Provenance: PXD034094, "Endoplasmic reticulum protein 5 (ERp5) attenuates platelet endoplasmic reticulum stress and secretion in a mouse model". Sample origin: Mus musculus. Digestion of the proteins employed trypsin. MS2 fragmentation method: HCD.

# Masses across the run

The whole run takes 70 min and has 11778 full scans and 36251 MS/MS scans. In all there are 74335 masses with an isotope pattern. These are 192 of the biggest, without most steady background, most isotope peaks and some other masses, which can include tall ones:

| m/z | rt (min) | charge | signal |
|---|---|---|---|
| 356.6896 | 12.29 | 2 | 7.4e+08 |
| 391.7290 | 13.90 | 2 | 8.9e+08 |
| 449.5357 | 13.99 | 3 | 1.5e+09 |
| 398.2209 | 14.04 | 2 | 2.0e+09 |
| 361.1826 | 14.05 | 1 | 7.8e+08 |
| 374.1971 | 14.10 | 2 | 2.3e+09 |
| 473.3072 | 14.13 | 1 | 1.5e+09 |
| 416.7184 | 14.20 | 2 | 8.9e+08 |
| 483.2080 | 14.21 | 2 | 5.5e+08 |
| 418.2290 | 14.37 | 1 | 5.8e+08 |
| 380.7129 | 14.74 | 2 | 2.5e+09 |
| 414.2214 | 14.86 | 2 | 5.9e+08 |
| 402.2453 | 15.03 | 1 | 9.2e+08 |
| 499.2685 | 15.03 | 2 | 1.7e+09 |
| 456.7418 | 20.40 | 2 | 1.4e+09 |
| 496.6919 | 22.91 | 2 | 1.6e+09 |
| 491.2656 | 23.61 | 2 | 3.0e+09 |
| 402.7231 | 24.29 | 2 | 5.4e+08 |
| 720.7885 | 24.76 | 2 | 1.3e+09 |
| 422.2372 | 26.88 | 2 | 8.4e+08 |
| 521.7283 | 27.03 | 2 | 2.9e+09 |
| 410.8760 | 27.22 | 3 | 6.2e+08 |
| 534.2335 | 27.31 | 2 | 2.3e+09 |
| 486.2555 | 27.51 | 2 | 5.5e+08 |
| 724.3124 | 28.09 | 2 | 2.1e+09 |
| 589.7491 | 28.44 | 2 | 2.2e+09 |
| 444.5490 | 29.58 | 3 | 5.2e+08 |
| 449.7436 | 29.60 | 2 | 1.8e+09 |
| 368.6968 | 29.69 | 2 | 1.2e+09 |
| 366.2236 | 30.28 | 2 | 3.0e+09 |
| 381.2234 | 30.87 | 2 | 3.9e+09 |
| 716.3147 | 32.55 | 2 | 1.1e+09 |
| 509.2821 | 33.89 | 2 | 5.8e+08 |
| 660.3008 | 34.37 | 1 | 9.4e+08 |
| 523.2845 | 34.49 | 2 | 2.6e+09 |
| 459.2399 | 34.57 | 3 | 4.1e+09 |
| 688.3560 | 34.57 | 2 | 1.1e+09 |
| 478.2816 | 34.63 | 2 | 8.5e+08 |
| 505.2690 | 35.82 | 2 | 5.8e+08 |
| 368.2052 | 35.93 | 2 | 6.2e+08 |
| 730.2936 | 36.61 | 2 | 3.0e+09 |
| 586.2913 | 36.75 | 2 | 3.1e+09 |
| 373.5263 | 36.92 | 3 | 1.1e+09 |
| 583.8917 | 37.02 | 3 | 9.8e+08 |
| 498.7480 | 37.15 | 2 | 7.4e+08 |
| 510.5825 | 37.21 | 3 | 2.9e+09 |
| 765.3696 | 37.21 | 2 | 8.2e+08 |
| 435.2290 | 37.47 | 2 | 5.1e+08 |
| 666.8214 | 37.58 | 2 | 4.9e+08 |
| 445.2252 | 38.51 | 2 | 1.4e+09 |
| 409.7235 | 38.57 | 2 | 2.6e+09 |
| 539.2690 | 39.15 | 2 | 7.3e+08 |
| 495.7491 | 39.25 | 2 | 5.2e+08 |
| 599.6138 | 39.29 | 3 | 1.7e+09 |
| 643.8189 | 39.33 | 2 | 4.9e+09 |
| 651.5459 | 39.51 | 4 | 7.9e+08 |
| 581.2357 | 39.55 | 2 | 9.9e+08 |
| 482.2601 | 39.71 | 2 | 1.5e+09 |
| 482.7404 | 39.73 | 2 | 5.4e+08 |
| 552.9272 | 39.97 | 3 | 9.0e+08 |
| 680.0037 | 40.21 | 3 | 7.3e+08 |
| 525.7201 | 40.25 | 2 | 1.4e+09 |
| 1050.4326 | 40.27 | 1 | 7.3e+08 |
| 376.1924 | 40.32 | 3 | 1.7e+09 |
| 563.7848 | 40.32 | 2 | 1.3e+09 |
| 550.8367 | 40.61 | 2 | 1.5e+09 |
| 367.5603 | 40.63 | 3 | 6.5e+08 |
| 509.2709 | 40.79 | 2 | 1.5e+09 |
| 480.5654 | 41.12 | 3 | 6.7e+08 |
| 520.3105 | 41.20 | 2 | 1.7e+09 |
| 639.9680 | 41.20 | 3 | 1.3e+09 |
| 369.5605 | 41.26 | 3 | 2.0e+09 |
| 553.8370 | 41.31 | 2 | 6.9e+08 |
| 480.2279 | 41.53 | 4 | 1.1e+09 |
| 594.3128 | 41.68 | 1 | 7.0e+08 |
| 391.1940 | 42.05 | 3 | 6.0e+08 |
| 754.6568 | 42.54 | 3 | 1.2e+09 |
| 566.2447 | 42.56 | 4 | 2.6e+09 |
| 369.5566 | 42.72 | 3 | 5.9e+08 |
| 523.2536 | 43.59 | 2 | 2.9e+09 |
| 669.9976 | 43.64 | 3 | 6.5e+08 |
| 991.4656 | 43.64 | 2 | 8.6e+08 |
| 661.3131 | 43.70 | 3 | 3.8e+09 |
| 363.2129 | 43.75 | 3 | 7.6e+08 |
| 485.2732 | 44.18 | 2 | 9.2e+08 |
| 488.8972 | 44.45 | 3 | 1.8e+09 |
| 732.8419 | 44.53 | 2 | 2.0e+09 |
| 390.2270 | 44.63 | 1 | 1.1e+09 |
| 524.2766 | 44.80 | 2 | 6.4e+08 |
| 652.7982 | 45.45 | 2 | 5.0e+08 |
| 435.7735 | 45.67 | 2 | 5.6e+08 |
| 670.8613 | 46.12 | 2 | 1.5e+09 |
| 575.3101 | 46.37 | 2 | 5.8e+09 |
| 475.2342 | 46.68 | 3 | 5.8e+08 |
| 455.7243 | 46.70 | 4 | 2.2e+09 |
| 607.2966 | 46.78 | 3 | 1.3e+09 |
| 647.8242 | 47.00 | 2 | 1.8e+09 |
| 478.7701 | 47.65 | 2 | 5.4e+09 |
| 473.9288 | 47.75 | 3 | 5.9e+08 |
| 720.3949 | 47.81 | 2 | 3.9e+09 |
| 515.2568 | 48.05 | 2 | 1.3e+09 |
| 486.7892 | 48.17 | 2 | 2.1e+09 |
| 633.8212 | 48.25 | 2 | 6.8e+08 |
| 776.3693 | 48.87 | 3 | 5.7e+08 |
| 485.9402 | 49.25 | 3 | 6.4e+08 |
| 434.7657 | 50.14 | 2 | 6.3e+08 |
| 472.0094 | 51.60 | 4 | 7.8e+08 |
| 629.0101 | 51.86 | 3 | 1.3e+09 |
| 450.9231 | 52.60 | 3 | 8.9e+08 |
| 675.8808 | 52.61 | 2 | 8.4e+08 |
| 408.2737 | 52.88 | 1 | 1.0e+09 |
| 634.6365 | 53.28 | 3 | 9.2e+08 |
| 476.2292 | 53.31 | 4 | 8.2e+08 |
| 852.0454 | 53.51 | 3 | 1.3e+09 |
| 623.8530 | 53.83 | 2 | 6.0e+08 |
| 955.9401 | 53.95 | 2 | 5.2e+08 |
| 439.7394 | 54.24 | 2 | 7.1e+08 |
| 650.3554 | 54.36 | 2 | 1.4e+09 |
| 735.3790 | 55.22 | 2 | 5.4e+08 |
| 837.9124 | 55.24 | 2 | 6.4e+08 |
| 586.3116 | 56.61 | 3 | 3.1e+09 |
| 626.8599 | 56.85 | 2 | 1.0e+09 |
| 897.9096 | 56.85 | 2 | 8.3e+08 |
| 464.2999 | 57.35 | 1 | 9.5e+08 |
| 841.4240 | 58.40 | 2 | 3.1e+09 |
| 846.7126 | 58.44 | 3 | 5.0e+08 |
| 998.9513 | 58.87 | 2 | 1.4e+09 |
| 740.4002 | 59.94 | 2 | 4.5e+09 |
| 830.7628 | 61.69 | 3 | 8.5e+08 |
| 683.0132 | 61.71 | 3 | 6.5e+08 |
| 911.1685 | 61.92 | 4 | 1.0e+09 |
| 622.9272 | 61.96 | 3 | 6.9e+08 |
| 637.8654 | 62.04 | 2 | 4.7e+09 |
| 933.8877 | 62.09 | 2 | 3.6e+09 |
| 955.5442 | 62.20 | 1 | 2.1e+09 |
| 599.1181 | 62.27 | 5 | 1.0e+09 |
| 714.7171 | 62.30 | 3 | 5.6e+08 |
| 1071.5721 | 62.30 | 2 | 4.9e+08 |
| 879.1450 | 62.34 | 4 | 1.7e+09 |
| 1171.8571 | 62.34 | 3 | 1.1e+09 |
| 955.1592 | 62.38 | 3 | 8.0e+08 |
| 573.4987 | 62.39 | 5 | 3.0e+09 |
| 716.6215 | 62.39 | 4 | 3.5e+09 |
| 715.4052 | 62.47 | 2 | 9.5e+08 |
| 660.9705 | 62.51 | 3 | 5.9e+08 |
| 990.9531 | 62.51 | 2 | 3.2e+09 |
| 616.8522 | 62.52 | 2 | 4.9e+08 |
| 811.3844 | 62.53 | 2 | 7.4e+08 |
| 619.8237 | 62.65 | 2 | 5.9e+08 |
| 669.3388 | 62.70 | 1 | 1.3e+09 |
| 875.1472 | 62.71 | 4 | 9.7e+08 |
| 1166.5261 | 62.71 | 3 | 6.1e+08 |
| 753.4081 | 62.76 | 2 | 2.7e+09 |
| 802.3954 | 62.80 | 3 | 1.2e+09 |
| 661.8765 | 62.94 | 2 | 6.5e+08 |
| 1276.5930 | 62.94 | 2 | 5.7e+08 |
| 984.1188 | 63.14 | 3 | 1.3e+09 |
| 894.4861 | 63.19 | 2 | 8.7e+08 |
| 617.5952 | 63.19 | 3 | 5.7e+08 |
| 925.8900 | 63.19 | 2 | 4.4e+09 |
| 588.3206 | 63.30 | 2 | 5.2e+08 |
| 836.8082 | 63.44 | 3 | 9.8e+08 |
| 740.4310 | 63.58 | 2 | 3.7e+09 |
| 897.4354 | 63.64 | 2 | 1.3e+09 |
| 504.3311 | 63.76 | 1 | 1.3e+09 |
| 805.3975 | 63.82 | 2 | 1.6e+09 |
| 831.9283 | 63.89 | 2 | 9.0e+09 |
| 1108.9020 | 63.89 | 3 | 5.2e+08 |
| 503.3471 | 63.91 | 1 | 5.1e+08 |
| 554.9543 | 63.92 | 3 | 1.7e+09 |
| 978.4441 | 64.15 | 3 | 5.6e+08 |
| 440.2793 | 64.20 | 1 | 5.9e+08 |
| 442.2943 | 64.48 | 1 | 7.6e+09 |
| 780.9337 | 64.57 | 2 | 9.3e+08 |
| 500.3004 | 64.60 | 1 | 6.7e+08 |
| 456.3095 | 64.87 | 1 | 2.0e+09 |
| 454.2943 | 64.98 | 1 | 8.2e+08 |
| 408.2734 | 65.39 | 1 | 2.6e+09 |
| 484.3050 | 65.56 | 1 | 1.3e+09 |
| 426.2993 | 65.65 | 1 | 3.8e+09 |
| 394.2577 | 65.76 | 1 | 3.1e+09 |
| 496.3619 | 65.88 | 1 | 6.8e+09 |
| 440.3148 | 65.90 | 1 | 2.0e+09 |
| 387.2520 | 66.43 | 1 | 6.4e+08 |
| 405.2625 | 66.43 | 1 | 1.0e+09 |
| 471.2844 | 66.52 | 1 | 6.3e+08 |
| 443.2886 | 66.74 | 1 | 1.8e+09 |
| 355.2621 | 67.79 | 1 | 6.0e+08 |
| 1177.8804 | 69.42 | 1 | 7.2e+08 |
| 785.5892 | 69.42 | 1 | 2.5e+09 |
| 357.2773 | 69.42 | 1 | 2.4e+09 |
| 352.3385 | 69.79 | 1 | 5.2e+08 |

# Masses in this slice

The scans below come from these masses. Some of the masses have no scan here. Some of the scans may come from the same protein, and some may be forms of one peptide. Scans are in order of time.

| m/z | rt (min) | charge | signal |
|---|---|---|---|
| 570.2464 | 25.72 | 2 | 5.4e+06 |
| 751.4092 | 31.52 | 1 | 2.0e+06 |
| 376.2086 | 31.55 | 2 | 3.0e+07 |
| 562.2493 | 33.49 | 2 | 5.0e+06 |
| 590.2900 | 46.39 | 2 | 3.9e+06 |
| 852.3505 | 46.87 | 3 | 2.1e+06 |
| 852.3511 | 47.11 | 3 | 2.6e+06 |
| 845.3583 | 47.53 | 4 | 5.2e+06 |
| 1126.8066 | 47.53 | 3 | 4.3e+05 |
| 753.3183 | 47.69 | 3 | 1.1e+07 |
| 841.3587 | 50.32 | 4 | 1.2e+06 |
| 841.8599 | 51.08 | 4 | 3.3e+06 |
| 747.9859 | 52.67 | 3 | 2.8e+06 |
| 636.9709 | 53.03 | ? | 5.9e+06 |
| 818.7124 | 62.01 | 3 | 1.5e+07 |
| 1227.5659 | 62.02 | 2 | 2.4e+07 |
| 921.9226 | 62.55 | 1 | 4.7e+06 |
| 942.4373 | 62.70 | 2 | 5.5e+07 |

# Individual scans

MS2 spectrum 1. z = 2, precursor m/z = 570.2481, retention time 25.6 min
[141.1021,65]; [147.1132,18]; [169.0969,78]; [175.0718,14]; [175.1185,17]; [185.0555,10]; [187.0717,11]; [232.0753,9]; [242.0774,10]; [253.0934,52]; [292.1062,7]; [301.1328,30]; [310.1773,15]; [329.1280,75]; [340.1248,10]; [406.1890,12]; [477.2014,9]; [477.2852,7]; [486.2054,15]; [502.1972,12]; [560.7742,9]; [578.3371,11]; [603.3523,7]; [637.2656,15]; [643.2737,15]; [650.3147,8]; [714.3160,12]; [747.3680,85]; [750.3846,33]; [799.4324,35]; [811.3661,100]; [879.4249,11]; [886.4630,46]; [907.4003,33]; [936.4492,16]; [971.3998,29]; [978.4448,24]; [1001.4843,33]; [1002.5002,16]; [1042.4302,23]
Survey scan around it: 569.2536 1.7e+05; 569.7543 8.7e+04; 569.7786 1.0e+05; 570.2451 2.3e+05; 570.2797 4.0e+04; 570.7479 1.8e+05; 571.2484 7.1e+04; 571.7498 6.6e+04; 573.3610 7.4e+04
Interpretation: PAC[Carbamidomethyl]PAGM[Oxidation]EYK [99%]
Marked peaks:
141.1021  a2
147.1132  y1
169.0969  b2
232.0753  internal AC[Carbamidomethyl]
301.1328  a3
310.1773  y2
329.1280  b3
406.1890  y7^2
477.2014  y8-18^2
486.2054  y8^2
502.1972  internal PAGM[Oxidation]E
643.2737  y5
650.3147  y6-64
714.3160  y6
747.3680  y7-64
811.3661  y7
907.4003  y8-64
971.3998  y8
1042.4302  y9

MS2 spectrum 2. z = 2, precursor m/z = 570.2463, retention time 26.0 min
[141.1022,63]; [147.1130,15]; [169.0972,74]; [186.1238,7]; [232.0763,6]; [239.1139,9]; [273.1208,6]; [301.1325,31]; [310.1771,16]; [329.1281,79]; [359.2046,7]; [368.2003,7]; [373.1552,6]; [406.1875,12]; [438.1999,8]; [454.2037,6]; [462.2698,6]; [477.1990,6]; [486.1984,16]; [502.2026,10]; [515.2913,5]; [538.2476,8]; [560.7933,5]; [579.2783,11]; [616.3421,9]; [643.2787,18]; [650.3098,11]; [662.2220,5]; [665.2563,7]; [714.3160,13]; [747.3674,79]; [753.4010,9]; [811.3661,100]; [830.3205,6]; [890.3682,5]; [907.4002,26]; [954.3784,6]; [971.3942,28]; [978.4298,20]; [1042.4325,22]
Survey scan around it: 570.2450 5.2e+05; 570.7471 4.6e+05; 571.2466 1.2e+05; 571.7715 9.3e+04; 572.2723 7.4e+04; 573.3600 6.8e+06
Same precursor as scan 1 and at about the same time. The peaks in common include scan 1's y2, y5, y6, y7, y7^2, y8, y8^2 and y9.
Interpretation: PAC[Carbamidomethyl]PAGM[Oxidation]EYK [99%]
Marked peaks:
141.1022  a2
147.1130  y1
169.0972  b2
232.0763  internal AC[Carbamidomethyl]
301.1325  a3
310.1771  y2
329.1281  b3
373.1552  internal PAGM[Oxidation]
406.1875  y7^2
454.2037  y8-64^2
477.1990  y8-18^2
486.1984  y8^2
538.2476  p-64^2
579.2783  y5-64
643.2787  y5
665.2563  internal PAGM[Oxidation]EY
714.3160  y6
747.3674  y7-64
811.3661  y7
830.3205  b8
907.4002  y8-64
954.3784  y8-17
971.3942  y8
978.4298  y9-64
1042.4325  y9

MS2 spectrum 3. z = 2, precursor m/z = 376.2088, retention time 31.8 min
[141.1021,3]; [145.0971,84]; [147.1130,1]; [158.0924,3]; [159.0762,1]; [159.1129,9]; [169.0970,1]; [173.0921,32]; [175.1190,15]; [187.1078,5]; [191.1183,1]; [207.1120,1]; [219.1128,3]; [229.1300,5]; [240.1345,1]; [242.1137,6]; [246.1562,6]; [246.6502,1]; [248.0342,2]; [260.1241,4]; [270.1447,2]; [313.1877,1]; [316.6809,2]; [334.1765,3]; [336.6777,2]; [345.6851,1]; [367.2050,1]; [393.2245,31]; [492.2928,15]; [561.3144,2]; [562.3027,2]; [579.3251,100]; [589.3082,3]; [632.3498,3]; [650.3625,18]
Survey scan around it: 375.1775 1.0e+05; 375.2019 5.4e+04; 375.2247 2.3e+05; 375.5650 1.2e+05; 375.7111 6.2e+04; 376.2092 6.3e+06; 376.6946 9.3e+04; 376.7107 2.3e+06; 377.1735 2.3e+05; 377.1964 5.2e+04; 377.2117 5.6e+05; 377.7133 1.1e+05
Interpretation: TASVFAR [99%]
Marked peaks:
145.0971  a2
158.0924  y1-17
159.0762  internal AS
159.1129  internal SV-28
169.0970  internal SV-18
173.0921  b2
175.1190  y1
187.1078  internal SV
191.1183  internal FA-28
219.1128  internal FA
229.1300  y2-17
242.1137  b3-18
246.1562  y2
246.6502  y4^2
260.1241  b3
316.6809  y6-18^2
334.1765  internal SVF
367.2050  p-18^2
393.2245  y3
492.2928  y4
561.3144  y5-18
562.3027  y5-17
579.3251  y5
632.3498  y6-18
650.3625  y6

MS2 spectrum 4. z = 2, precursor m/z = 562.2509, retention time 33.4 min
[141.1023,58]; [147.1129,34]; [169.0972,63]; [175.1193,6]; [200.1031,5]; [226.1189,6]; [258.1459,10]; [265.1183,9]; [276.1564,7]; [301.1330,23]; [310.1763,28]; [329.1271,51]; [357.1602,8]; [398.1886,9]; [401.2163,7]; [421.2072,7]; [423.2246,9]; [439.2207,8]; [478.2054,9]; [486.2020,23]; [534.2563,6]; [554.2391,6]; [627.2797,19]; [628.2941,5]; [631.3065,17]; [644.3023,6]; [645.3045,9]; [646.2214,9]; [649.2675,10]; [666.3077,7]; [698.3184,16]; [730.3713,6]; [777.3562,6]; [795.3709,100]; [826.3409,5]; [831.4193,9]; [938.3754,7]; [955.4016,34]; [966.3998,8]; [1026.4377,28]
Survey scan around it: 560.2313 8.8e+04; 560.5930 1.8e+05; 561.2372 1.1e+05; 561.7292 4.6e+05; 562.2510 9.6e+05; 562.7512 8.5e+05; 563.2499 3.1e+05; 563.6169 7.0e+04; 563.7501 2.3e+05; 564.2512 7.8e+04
Relative to scan 2, the neutral mass is about 15.99 Da lighter. The peaks in common include scan 2's b2, b3, y1 and y2. Moved by the same mass, divided by the ion's charge: scan 2's y5 to 627.2797, y6 to 698.3184, y7 to 795.3709, y7^2 to 398.1886, y8 to 955.4016.
Interpretation: PAC[Carbamidomethyl]PAGMEYK [99%]
Marked peaks:
141.1023  a2
147.1129  y1
169.0972  b2
226.1189  internal PAG
301.1330  a3
310.1763  y2
329.1271  b3
357.1602  internal PAGM
398.1886  y7^2
421.2072  y3-18
439.2207  y3
478.2054  y8^2
486.2020  internal PAGME
554.2391  b6
627.2797  y5
649.2675  internal PAGMEY
698.3184  y6
777.3562  y7-18
795.3709  y7
938.3754  y8-17
955.4016  y8
1026.4377  y9

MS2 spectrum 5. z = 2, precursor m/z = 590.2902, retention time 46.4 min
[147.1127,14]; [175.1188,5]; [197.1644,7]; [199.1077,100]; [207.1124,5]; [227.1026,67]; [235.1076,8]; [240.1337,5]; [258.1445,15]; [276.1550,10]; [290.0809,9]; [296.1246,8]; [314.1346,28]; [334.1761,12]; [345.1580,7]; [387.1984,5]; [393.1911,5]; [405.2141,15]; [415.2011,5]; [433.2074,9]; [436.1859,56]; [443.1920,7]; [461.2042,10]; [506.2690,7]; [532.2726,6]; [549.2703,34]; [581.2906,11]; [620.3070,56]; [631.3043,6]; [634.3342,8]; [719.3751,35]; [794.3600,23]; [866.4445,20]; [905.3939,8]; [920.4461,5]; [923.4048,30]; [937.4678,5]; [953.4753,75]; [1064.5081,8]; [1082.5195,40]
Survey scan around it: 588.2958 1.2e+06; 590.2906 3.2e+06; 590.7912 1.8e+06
Interpretation: PESFVALC[Carbamidomethyl]EK [99%]
Marked peaks:
147.1127  y1
199.1077  a2
207.1124  internal SF-28
227.1026  b2
235.1076  internal SF
258.1445  y2-18
276.1550  y2
290.0809  internal C[Carbamidomethyl]E
296.1246  b3-18
314.1346  b3
334.1761  internal SFV
345.1580  internal ALC[Carbamidomethyl]
405.2141  internal SFVA
433.2074  a4
436.1859  y3
443.1920  b4-18
461.2042  b4
549.2703  y4
620.3070  y5
631.3043  b6
719.3751  y6
866.4445  y7
953.4753  y8
1064.5081  y9-18
1082.5195  y9

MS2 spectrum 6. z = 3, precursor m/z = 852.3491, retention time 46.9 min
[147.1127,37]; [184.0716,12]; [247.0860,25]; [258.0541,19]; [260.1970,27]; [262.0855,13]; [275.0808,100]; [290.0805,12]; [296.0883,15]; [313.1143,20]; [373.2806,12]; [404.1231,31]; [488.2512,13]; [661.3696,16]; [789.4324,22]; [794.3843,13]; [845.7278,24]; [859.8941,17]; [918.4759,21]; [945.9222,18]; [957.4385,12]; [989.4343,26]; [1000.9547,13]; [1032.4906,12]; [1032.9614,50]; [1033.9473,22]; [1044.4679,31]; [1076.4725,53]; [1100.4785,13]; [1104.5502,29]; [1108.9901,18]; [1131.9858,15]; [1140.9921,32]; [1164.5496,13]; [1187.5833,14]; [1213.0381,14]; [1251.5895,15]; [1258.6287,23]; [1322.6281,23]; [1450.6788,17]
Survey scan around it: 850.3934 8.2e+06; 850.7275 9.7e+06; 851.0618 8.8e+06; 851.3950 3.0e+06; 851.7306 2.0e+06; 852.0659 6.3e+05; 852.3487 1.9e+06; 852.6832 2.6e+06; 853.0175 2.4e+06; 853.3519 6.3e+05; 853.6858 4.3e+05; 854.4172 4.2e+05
Interpretation: NC[Carbamidomethyl]ESSSGDMHQAM[Oxidation]WEQC[Carbamidomethyl]QLLK [99%]
Marked peaks:
147.1127  y1
247.0860  a2
258.0541  b2-17
260.1970  y2
262.0855  internal C[Carbamidomethyl]E-28
275.0808  b2
290.0805  internal C[Carbamidomethyl]E
373.2806  y3
404.1231  b3
661.3696  y5
789.4324  y6
794.3843  y12^2
859.8941  y13^2
918.4759  y7
945.9222  y15^2
957.4385  y16-64^2
989.4343  y16^2
1000.9547  y17-64^2
1032.9614  y17^2
1044.4679  y18-64^2
1076.4725  y18^2
1104.5502  y8
1108.9901  y19-64^2
1131.9858  y19-18^2
1140.9921  y19^2
1187.5833  y9-64
1251.5895  y9
1258.6287  y10-64
1322.6281  y10
1450.6788  y11

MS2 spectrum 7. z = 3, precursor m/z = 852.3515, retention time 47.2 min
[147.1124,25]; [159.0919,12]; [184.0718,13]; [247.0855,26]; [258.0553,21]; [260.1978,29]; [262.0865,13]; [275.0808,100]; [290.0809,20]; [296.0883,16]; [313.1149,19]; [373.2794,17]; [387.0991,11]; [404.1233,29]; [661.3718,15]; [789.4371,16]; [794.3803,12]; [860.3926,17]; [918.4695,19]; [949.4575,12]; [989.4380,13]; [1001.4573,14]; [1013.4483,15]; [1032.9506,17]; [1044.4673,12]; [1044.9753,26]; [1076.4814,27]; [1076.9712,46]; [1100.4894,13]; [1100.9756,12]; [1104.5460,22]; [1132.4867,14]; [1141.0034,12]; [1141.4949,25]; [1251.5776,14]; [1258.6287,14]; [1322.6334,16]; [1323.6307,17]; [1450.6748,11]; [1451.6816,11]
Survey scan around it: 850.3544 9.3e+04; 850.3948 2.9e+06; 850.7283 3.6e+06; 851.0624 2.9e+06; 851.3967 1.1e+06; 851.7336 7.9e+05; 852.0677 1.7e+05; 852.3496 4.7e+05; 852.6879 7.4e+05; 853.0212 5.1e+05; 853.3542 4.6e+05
The same precursor as scan 6 and at about the same time. The peaks in common include that scan's y9, y10, y11, y12^2, y16^2, y17^2, y18^2 and y19^2.
Interpretation: NC[Carbamidomethyl]ESSSGDMHQAM[Oxidation]WEQC[Carbamidomethyl]QLLK [99%]
Marked peaks:
147.1124  y1
159.0919  Imm-W
247.0855  a2
258.0553  b2-17
260.1978  y2
262.0865  internal C[Carbamidomethyl]E-28
275.0808  b2
290.0809  internal C[Carbamidomethyl]E
373.2794  y3
387.0991  b3-17
404.1233  b3
661.3718  y5
789.4371  y6
794.3803  y12^2
918.4695  y7
989.4380  y16^2
1032.9506  y17^2
1044.4673  y18-64^2
1044.9753  y18-64^2 13C
1076.4814  y18^2
1104.5460  y8
1132.4867  y19-17^2
1141.0034  y19^2
1251.5776  y9
1258.6287  y10-64
1322.6334  y10
1323.6307  y10 13C
1450.6748  y11
1451.6816  y11 13C

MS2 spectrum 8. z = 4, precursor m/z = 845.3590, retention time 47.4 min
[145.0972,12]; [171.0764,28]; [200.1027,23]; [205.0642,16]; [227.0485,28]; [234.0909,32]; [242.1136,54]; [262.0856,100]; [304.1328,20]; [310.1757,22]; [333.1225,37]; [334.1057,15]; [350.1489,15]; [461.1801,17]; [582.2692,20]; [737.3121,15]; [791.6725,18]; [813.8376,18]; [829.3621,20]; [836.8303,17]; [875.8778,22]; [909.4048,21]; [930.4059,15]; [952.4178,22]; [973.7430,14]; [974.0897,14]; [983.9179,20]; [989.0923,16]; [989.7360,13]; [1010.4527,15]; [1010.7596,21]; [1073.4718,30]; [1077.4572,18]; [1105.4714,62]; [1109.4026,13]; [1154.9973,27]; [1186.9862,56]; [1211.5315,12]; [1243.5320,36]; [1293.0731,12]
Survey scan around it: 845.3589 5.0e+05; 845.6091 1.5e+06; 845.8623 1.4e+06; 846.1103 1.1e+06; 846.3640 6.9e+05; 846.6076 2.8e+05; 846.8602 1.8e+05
Interpretation: TC[Carbamidomethyl]AQEGM[Oxidation]VLYGWTDHSAC[Carbamidomethyl]RPAC[Carbamidomethyl]PAGM[Oxidation]EYK [90%]
Marked peaks:
200.1027  internal AQ
205.0642  internal GM[Oxidation]
234.0909  a2
262.0856  b2
304.1328  internal GM[Oxidation]V
310.1757  y2
333.1225  b3
334.1057  internal EGM[Oxidation]
461.1801  b4
737.3121  y19^3
791.6725  y20^3
829.3621  y21^3
875.8778  y15^2
930.4059  y24^3
983.9179  y17^2
1073.4718  y19-64^2
1105.4714  y19^2
1154.9973  y20-64^2
1186.9862  y20^2
1211.5315  y21-64^2
1243.5320  y21^2
1293.0731  y22^2

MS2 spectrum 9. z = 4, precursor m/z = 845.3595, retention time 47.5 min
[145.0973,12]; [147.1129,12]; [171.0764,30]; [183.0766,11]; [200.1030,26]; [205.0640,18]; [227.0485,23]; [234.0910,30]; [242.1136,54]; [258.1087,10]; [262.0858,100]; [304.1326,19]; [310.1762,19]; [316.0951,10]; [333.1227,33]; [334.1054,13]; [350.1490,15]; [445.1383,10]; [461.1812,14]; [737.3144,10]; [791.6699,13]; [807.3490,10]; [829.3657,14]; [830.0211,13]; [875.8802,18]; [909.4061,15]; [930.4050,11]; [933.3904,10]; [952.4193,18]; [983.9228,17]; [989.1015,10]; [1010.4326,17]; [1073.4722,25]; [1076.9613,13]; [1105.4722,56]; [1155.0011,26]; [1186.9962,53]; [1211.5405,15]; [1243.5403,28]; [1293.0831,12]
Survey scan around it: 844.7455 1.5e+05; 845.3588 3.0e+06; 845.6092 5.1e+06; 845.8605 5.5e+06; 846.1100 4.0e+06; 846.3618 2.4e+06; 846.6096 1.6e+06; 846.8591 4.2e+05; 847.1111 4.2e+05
The same precursor as scan 8 and at about the same time. Shared peaks include that scan's y19^2, y19^3, y20^2, y20^3, y21^2, y21^3, y22^2 and y24^3.
Interpretation: TC[Carbamidomethyl]AQEGM[Oxidation]VLYGWTDHSAC[Carbamidomethyl]RPAC[Carbamidomethyl]PAGM[Oxidation]EYK [99%]
Marked peaks:
147.1129  y1
200.1030  internal AQ
205.0640  internal GM[Oxidation]
234.0910  a2
258.1087  internal QE
262.0858  b2
304.1326  internal GM[Oxidation]V
310.1762  y2
316.0951  internal EGM[Oxidation]-18
333.1227  b3
334.1054  internal EGM[Oxidation]
461.1812  b4
737.3144  y19^3
791.6699  y20^3
807.3490  y14^2
829.3657  y21^3
875.8802  y15^2
930.4050  y24^3
933.3904  y16^2
983.9228  y17^2
1073.4722  y19-64^2
1076.9613  y18^2
1105.4722  y19^2
1155.0011  y20-64^2
1186.9962  y20^2
1211.5405  y21-64^2
1243.5403  y21^2
1293.0831  y22^2

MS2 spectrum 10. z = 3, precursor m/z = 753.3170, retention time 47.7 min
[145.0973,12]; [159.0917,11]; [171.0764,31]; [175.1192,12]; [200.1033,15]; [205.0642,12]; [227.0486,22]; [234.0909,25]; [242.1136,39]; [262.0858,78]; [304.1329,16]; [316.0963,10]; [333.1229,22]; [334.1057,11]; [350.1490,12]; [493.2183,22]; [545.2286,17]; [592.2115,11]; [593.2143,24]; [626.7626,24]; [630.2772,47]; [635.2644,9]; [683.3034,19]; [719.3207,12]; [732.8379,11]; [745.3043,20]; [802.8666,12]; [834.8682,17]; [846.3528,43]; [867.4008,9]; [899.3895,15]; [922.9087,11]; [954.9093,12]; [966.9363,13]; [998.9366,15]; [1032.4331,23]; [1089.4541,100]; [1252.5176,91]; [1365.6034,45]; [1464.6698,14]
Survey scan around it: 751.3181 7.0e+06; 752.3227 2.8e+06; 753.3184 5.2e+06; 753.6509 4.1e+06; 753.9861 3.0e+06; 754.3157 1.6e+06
Against scan 8, this peptide measures about 1120.48 Da lighter. The peaks in common include scan 8's b2 and b3. Moved by the same mass, divided by the ion's charge: that scan's y19^2 to 545.2286 (y9^2 here), y20^2 to 626.7626 (y10^2 here), y21^2 to 683.3034 (y11^2 here), y22^2 to 732.8379 (y12^2 here).
Interpretation: TC[Carbamidomethyl]AQEGM[Oxidation]VLYGWTDHSAC[Carbamidomethyl]R [99%]
Marked peaks:
159.0917  Imm-W
175.1192  y1
200.1033  internal AQ
205.0642  internal GM[Oxidation]
234.0909  a2
262.0858  b2
304.1329  internal GM[Oxidation]V
316.0963  internal EGM[Oxidation]-18
333.1229  b3
334.1057  internal EGM[Oxidation]
493.2183  y4
545.2286  y9^2
626.7626  y10^2
630.2772  y5
683.3034  y11^2
732.8379  y12^2
745.3043  y6
802.8666  y14-64^2
834.8682  y14^2
846.3528  y7
899.3895  y15^2
954.9093  y16-17^2
966.9363  y17-64^2
998.9366  y17^2
1032.4331  y8
1089.4541  y9
1252.5176  y10
1365.6034  y11
1464.6698  y12

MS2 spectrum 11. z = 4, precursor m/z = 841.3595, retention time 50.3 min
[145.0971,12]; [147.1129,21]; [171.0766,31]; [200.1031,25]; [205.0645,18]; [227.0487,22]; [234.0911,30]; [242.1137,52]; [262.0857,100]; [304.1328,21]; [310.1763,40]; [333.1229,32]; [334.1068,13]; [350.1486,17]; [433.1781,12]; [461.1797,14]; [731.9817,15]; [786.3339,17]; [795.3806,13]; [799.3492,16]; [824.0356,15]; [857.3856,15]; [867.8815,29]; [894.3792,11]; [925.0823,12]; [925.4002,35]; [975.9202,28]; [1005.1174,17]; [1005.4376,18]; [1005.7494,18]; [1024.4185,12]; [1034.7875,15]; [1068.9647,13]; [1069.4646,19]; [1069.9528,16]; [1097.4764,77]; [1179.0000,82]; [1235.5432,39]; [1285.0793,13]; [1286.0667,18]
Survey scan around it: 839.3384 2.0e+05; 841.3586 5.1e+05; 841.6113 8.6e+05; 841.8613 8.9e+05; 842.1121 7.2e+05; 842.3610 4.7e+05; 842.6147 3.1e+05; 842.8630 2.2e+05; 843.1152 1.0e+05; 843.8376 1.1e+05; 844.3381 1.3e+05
Relative to scan 8, the neutral mass is about 16.00 Da lighter. The peaks in common include scan 8's b2, b3, b4 and y2. Shifted by that mass, divided by the ion's charge: that scan's y15^2 to 867.8815, y17^2 to 975.9202, y19^2 to 1097.4764, y19^3 to 731.9817, y20^2 to 1179.0000.
Interpretation: TC[Carbamidomethyl]AQEGM[Oxidation]VLYGWTDHSAC[Carbamidomethyl]RPAC[Carbamidomethyl]PAGMEYK [99%]
Marked peaks:
147.1129  y1
200.1031  internal AQ
205.0645  internal GM[Oxidation]
234.0911  a2
262.0857  b2
304.1328  internal GM[Oxidation]V
310.1763  y2
333.1229  b3
334.1068  internal EGM[Oxidation]
433.1781  internal EGM[Oxidation]V
461.1797  b4
731.9817  y19^3
786.3339  y20^3
795.3806  y7
799.3492  y14^2
824.0356  y21^3
867.8815  y15^2
925.0823  y24^3
925.4002  y16^2
975.9202  y17^2
1068.9647  y18^2
1069.4646  y18^2 13C
1097.4764  y19^2
1179.0000  y20^2
1235.5432  y21^2
1285.0793  y22^2

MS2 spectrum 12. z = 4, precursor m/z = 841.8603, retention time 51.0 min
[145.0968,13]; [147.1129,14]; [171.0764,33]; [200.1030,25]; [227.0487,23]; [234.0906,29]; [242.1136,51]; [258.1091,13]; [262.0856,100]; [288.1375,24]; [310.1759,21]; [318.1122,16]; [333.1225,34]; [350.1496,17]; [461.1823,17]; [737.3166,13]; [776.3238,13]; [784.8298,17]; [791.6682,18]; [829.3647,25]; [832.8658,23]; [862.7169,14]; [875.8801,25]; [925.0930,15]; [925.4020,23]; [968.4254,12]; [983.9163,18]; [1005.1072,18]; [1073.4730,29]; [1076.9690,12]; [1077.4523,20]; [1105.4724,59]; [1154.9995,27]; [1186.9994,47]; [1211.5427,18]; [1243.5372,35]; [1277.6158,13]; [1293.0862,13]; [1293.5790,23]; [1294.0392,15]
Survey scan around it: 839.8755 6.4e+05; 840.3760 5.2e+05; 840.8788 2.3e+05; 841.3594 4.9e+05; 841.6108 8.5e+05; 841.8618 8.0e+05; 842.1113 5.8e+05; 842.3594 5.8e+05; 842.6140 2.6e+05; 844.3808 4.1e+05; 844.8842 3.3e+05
Interpretation: TC[Carbamidomethyl]AQEGMVLYGWTDHSAC[Carbamidomethyl]RPAC[Carbamidomethyl]PAGM[Oxidation]EYK at M+2 [75%]; or TC[Carbamidomethyl]AQEGMVLYGWTDH[Oxidation]SAC[Carbamidomethyl]RPAC[Carbamidomethyl]PAGMEYK at M+2 [5%]
Same sequence; the site is what is uncertain.
Marked peaks under the best match:
147.1129  y1
200.1030  internal AQ
234.0906  a2
258.1091  internal QE
262.0856  b2
288.1375  internal WT
310.1759  y2
318.1122  internal EGM
333.1225  b3
461.1823  b4
737.3166  y19^3
791.6682  y20^3
829.3647  y21^3
875.8801  y15^2
983.9163  y17^2
1073.4730  y19-64^2
1076.9690  y18^2
1105.4724  y19^2
1154.9995  y20-64^2
1186.9994  y20^2
1211.5427  y21-64^2
1243.5372  y21^2
1293.0862  y22^2
1293.5790  y22^2 13C

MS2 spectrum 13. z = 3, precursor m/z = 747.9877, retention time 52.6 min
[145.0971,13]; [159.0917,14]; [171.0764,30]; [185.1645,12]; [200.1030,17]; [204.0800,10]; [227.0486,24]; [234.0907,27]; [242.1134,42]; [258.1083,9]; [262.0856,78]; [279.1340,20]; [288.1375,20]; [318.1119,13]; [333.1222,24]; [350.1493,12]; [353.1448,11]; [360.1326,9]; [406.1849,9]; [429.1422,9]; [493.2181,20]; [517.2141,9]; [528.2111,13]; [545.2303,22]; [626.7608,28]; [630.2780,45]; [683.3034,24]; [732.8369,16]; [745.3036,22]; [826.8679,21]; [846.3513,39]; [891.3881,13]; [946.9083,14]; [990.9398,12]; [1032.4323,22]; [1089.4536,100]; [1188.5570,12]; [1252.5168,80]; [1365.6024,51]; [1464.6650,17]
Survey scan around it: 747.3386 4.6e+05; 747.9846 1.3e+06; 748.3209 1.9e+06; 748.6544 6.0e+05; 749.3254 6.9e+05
Relative to scan 10, the neutral mass is about 15.99 Da lighter. Shared peaks include that scan's y9, y9^2, y10, y10^2, y11, y11^2, y12 and y12^2. Moved by the same mass, divided by the ion's charge: that scan's y14^2 to 826.8679, y15^2 to 891.3881, y17^2 to 990.9398.
Interpretation: TC[Carbamidomethyl]AQEGMVLYGWTDHSAC[Carbamidomethyl]R [99%]
Marked peaks:
159.0917  Imm-W
200.1030  internal AQ
234.0907  a2
258.1083  internal QE
262.0856  b2
288.1375  internal GMV
318.1119  internal EGM
333.1222  b3
360.1326  internal C[Carbamidomethyl]AQ
406.1849  y3
493.2181  y4
545.2303  y9^2
626.7608  y10^2
630.2780  y5
683.3034  y11^2
732.8369  y12^2
745.3036  y6
826.8679  y14^2
846.3513  y7
891.3881  y15^2
946.9083  y16-17^2
990.9398  y17^2
1032.4323  y8
1089.4536  y9
1252.5168  y10
1365.6024  y11
1464.6650  y12

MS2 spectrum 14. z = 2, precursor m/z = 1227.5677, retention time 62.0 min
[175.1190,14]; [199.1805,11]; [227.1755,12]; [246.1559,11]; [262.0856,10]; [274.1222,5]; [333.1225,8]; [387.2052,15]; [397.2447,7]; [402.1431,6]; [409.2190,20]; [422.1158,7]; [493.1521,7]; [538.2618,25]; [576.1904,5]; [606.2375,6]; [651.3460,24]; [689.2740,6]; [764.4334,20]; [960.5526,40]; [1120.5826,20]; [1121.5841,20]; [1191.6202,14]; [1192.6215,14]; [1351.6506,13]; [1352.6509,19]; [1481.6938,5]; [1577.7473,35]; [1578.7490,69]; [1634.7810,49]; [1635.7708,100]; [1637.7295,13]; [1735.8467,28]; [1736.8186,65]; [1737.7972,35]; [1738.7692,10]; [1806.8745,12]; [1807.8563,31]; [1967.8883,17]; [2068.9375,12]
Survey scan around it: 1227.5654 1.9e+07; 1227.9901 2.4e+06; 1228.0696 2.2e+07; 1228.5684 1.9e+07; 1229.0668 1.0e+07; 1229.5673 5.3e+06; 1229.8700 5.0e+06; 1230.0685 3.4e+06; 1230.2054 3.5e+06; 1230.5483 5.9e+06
Interpretation: ILC[Carbamidomethyl]TC[Carbamidomethyl]ATGPEC[Carbamidomethyl]AC[Carbamidomethyl]PVLLEYAR [99%]
Marked peaks:
175.1190  y1
199.1805  a2
227.1755  b2
246.1559  y2
262.0856  internal C[Carbamidomethyl]T
274.1222  internal LC[Carbamidomethyl]
333.1225  internal TC[Carbamidomethyl]A
387.2052  b3
409.2190  y3
422.1158  internal C[Carbamidomethyl]TC[Carbamidomethyl]
493.1521  internal C[Carbamidomethyl]TC[Carbamidomethyl]A
538.2618  y4
651.3460  y5
764.4334  y6
960.5526  y8
1120.5826  y9
1121.5841  y9 13C
1191.6202  y10
1192.6215  y10 13C
1351.6506  y11
1352.6509  y11 13C
1577.7473  y13
1634.7810  y14

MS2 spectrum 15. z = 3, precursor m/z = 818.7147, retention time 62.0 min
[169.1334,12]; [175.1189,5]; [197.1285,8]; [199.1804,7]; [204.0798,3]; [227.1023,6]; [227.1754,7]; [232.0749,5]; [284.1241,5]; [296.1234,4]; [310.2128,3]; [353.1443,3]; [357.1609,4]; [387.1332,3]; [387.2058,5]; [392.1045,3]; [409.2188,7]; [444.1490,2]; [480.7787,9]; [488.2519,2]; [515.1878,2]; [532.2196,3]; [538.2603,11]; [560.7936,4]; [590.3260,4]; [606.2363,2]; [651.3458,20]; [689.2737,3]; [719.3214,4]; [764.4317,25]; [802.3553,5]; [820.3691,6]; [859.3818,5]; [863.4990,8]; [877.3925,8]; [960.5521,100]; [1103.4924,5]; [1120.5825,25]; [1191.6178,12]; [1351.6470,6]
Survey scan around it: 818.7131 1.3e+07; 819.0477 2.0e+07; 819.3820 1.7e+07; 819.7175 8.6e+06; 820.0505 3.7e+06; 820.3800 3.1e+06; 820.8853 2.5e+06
The same neutral mass as scan 14, at another charge and at about the same time. Recurring here: scan 14's y3, y4, y5, y6, y8, y9, y10 and y11.
Interpretation: ILC[Carbamidomethyl]TC[Carbamidomethyl]ATGPEC[Carbamidomethyl]AC[Carbamidomethyl]PVLLEYAR [99%]
Marked peaks:
169.1334  internal PV-28
175.1189  y1
197.1285  internal PV
199.1804  a2
204.0798  internal C[Carbamidomethyl]A-28
227.1023  internal PE
227.1754  b2
232.0749  internal C[Carbamidomethyl]A
284.1241  internal GPE
310.2128  internal PVL
357.1609  internal C[Carbamidomethyl]PV
387.1332  internal PEC[Carbamidomethyl]
387.2058  b3
392.1045  internal C[Carbamidomethyl]AC[Carbamidomethyl]
409.2188  y3
480.7787  y8^2
488.2519  b4
538.2603  y4
560.7936  y9^2
651.3458  y5
719.3214  b6
764.4317  y6
802.3553  b7-18
820.3691  b7
859.3818  b8-18
863.4990  y7
877.3925  b8
960.5521  y8
1103.4924  b10
1120.5825  y9
1191.6178  y10
1351.6470  y11

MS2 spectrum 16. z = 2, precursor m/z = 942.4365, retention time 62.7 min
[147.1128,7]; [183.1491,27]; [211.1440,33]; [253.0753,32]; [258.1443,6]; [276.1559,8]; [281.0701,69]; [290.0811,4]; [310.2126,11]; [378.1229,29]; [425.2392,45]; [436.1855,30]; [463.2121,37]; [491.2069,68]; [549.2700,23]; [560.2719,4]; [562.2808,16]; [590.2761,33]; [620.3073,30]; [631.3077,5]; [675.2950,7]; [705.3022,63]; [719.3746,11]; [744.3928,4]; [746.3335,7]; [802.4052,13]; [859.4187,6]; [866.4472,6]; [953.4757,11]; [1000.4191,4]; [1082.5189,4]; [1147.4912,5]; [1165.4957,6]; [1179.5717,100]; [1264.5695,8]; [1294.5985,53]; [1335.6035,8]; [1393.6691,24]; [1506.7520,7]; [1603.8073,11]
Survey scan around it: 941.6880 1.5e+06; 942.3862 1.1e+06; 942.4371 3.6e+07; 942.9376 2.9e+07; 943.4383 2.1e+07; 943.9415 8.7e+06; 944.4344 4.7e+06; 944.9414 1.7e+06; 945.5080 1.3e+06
Relative to scan 5, this peptide measures about 704.29 Da heavier. Recurring here: that scan's y2, y3, y4, y5, y6, y7, y8 and y9. Shifted by that mass: that scan's b4 to 1165.4957 (b10 here), b6 to 1335.6035 (b12 here).
Interpretation: C[Pyro-carbamidomethyl]HPLVDPESFVALC[Carbamidomethyl]EK [75%]
Marked peaks:
147.1128  y1
183.1491  internal PL-28
211.1440  internal PL
253.0753  a2
258.1443  y2-18
276.1559  y2
281.0701  b2
290.0811  internal C[Carbamidomethyl]E
310.2126  internal PLV
378.1229  b3
425.2392  internal PLVD
436.1855  y3
463.2121  a4
491.2069  b4
549.2700  y4
560.2719  internal PESFV
562.2808  a5
590.2761  b5
620.3073  y5
631.3077  internal PESFVA
705.3022  b6
719.3746  y6
802.4052  y14^2
866.4472  y7
953.4757  y8
1000.4191  b9-18
1082.5189  y9
1147.4912  b10-18
1165.4957  b10
1179.5717  y10
1264.5695  b11
1294.5985  y11
1335.6035  b12
1393.6691  y12
1506.7520  y13
1603.8073  y14

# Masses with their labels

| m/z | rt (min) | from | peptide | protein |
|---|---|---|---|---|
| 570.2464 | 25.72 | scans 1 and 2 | PAC[Carbamidomethyl]PAGM[Oxidation]EYK | Vwf |
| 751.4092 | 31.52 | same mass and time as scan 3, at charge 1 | TASVFAR | Vwf |
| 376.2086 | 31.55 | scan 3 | TASVFAR | Vwf |
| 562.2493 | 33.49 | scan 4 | PAC[Carbamidomethyl]PAGMEYK | Vwf |
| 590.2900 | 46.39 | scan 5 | PESFVALC[Carbamidomethyl]EK | Vwf |
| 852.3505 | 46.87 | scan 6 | NC[Carbamidomethyl]ESSSGDMHQAM[Oxidation]WEQC[Carbamidomethyl]QLLK | Vwf |
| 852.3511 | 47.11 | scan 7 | NC[Carbamidomethyl]ESSSGDMHQAM[Oxidation]WEQC[Carbamidomethyl]QLLK | Vwf |
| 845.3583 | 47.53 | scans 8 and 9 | TC[Carbamidomethyl]AQEGM[Oxidation]VLYGWTDHSAC[Carbamidomethyl]RPAC[Carbamidomethyl]PAGM[Oxidation]EYK | Vwf |
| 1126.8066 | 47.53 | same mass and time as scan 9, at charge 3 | TC[Carbamidomethyl]AQEGM[Oxidation]VLYGWTDHSAC[Carbamidomethyl]RPAC[Carbamidomethyl]PAGM[Oxidation]EYK | Vwf |
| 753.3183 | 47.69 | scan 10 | TC[Carbamidomethyl]AQEGM[Oxidation]VLYGWTDHSAC[Carbamidomethyl]R | Vwf |
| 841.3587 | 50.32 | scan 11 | TC[Carbamidomethyl]AQEGM[Oxidation]VLYGWTDHSAC[Carbamidomethyl]RPAC[Carbamidomethyl]PAGMEYK | Vwf |
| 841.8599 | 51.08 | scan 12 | TC[Carbamidomethyl]AQEGMVLYGWTDHSAC[Carbamidomethyl]RPAC[Carbamidomethyl]PAGM[Oxidation]EYK at M+2 (uncertain) | Vwf, if the peptide is right |
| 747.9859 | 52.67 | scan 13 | TC[Carbamidomethyl]AQEGMVLYGWTDHSAC[Carbamidomethyl]R | Vwf |
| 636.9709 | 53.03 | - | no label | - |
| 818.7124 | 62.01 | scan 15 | ILC[Carbamidomethyl]TC[Carbamidomethyl]ATGPEC[Carbamidomethyl]AC[Carbamidomethyl]PVLLEYAR | Vwf |
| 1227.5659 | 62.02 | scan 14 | ILC[Carbamidomethyl]TC[Carbamidomethyl]ATGPEC[Carbamidomethyl]AC[Carbamidomethyl]PVLLEYAR | Vwf |
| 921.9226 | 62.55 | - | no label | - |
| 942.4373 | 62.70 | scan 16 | C[Pyro-carbamidomethyl]HPLVDPESFVALC[Carbamidomethyl]EK (uncertain) | Vwf, if the peptide is right |

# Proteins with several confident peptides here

- Scans 1, 2, 3, 4, 5, 6, 7, 8, 9, 10, 11, 13, 14 and 15: 7 peptides of von Willebrand factor (Vwf, Q8CIZ8). These scans cover residues 209-236 and 243-302 of its 2813 residues. Scans 12 and 16 may belong here too.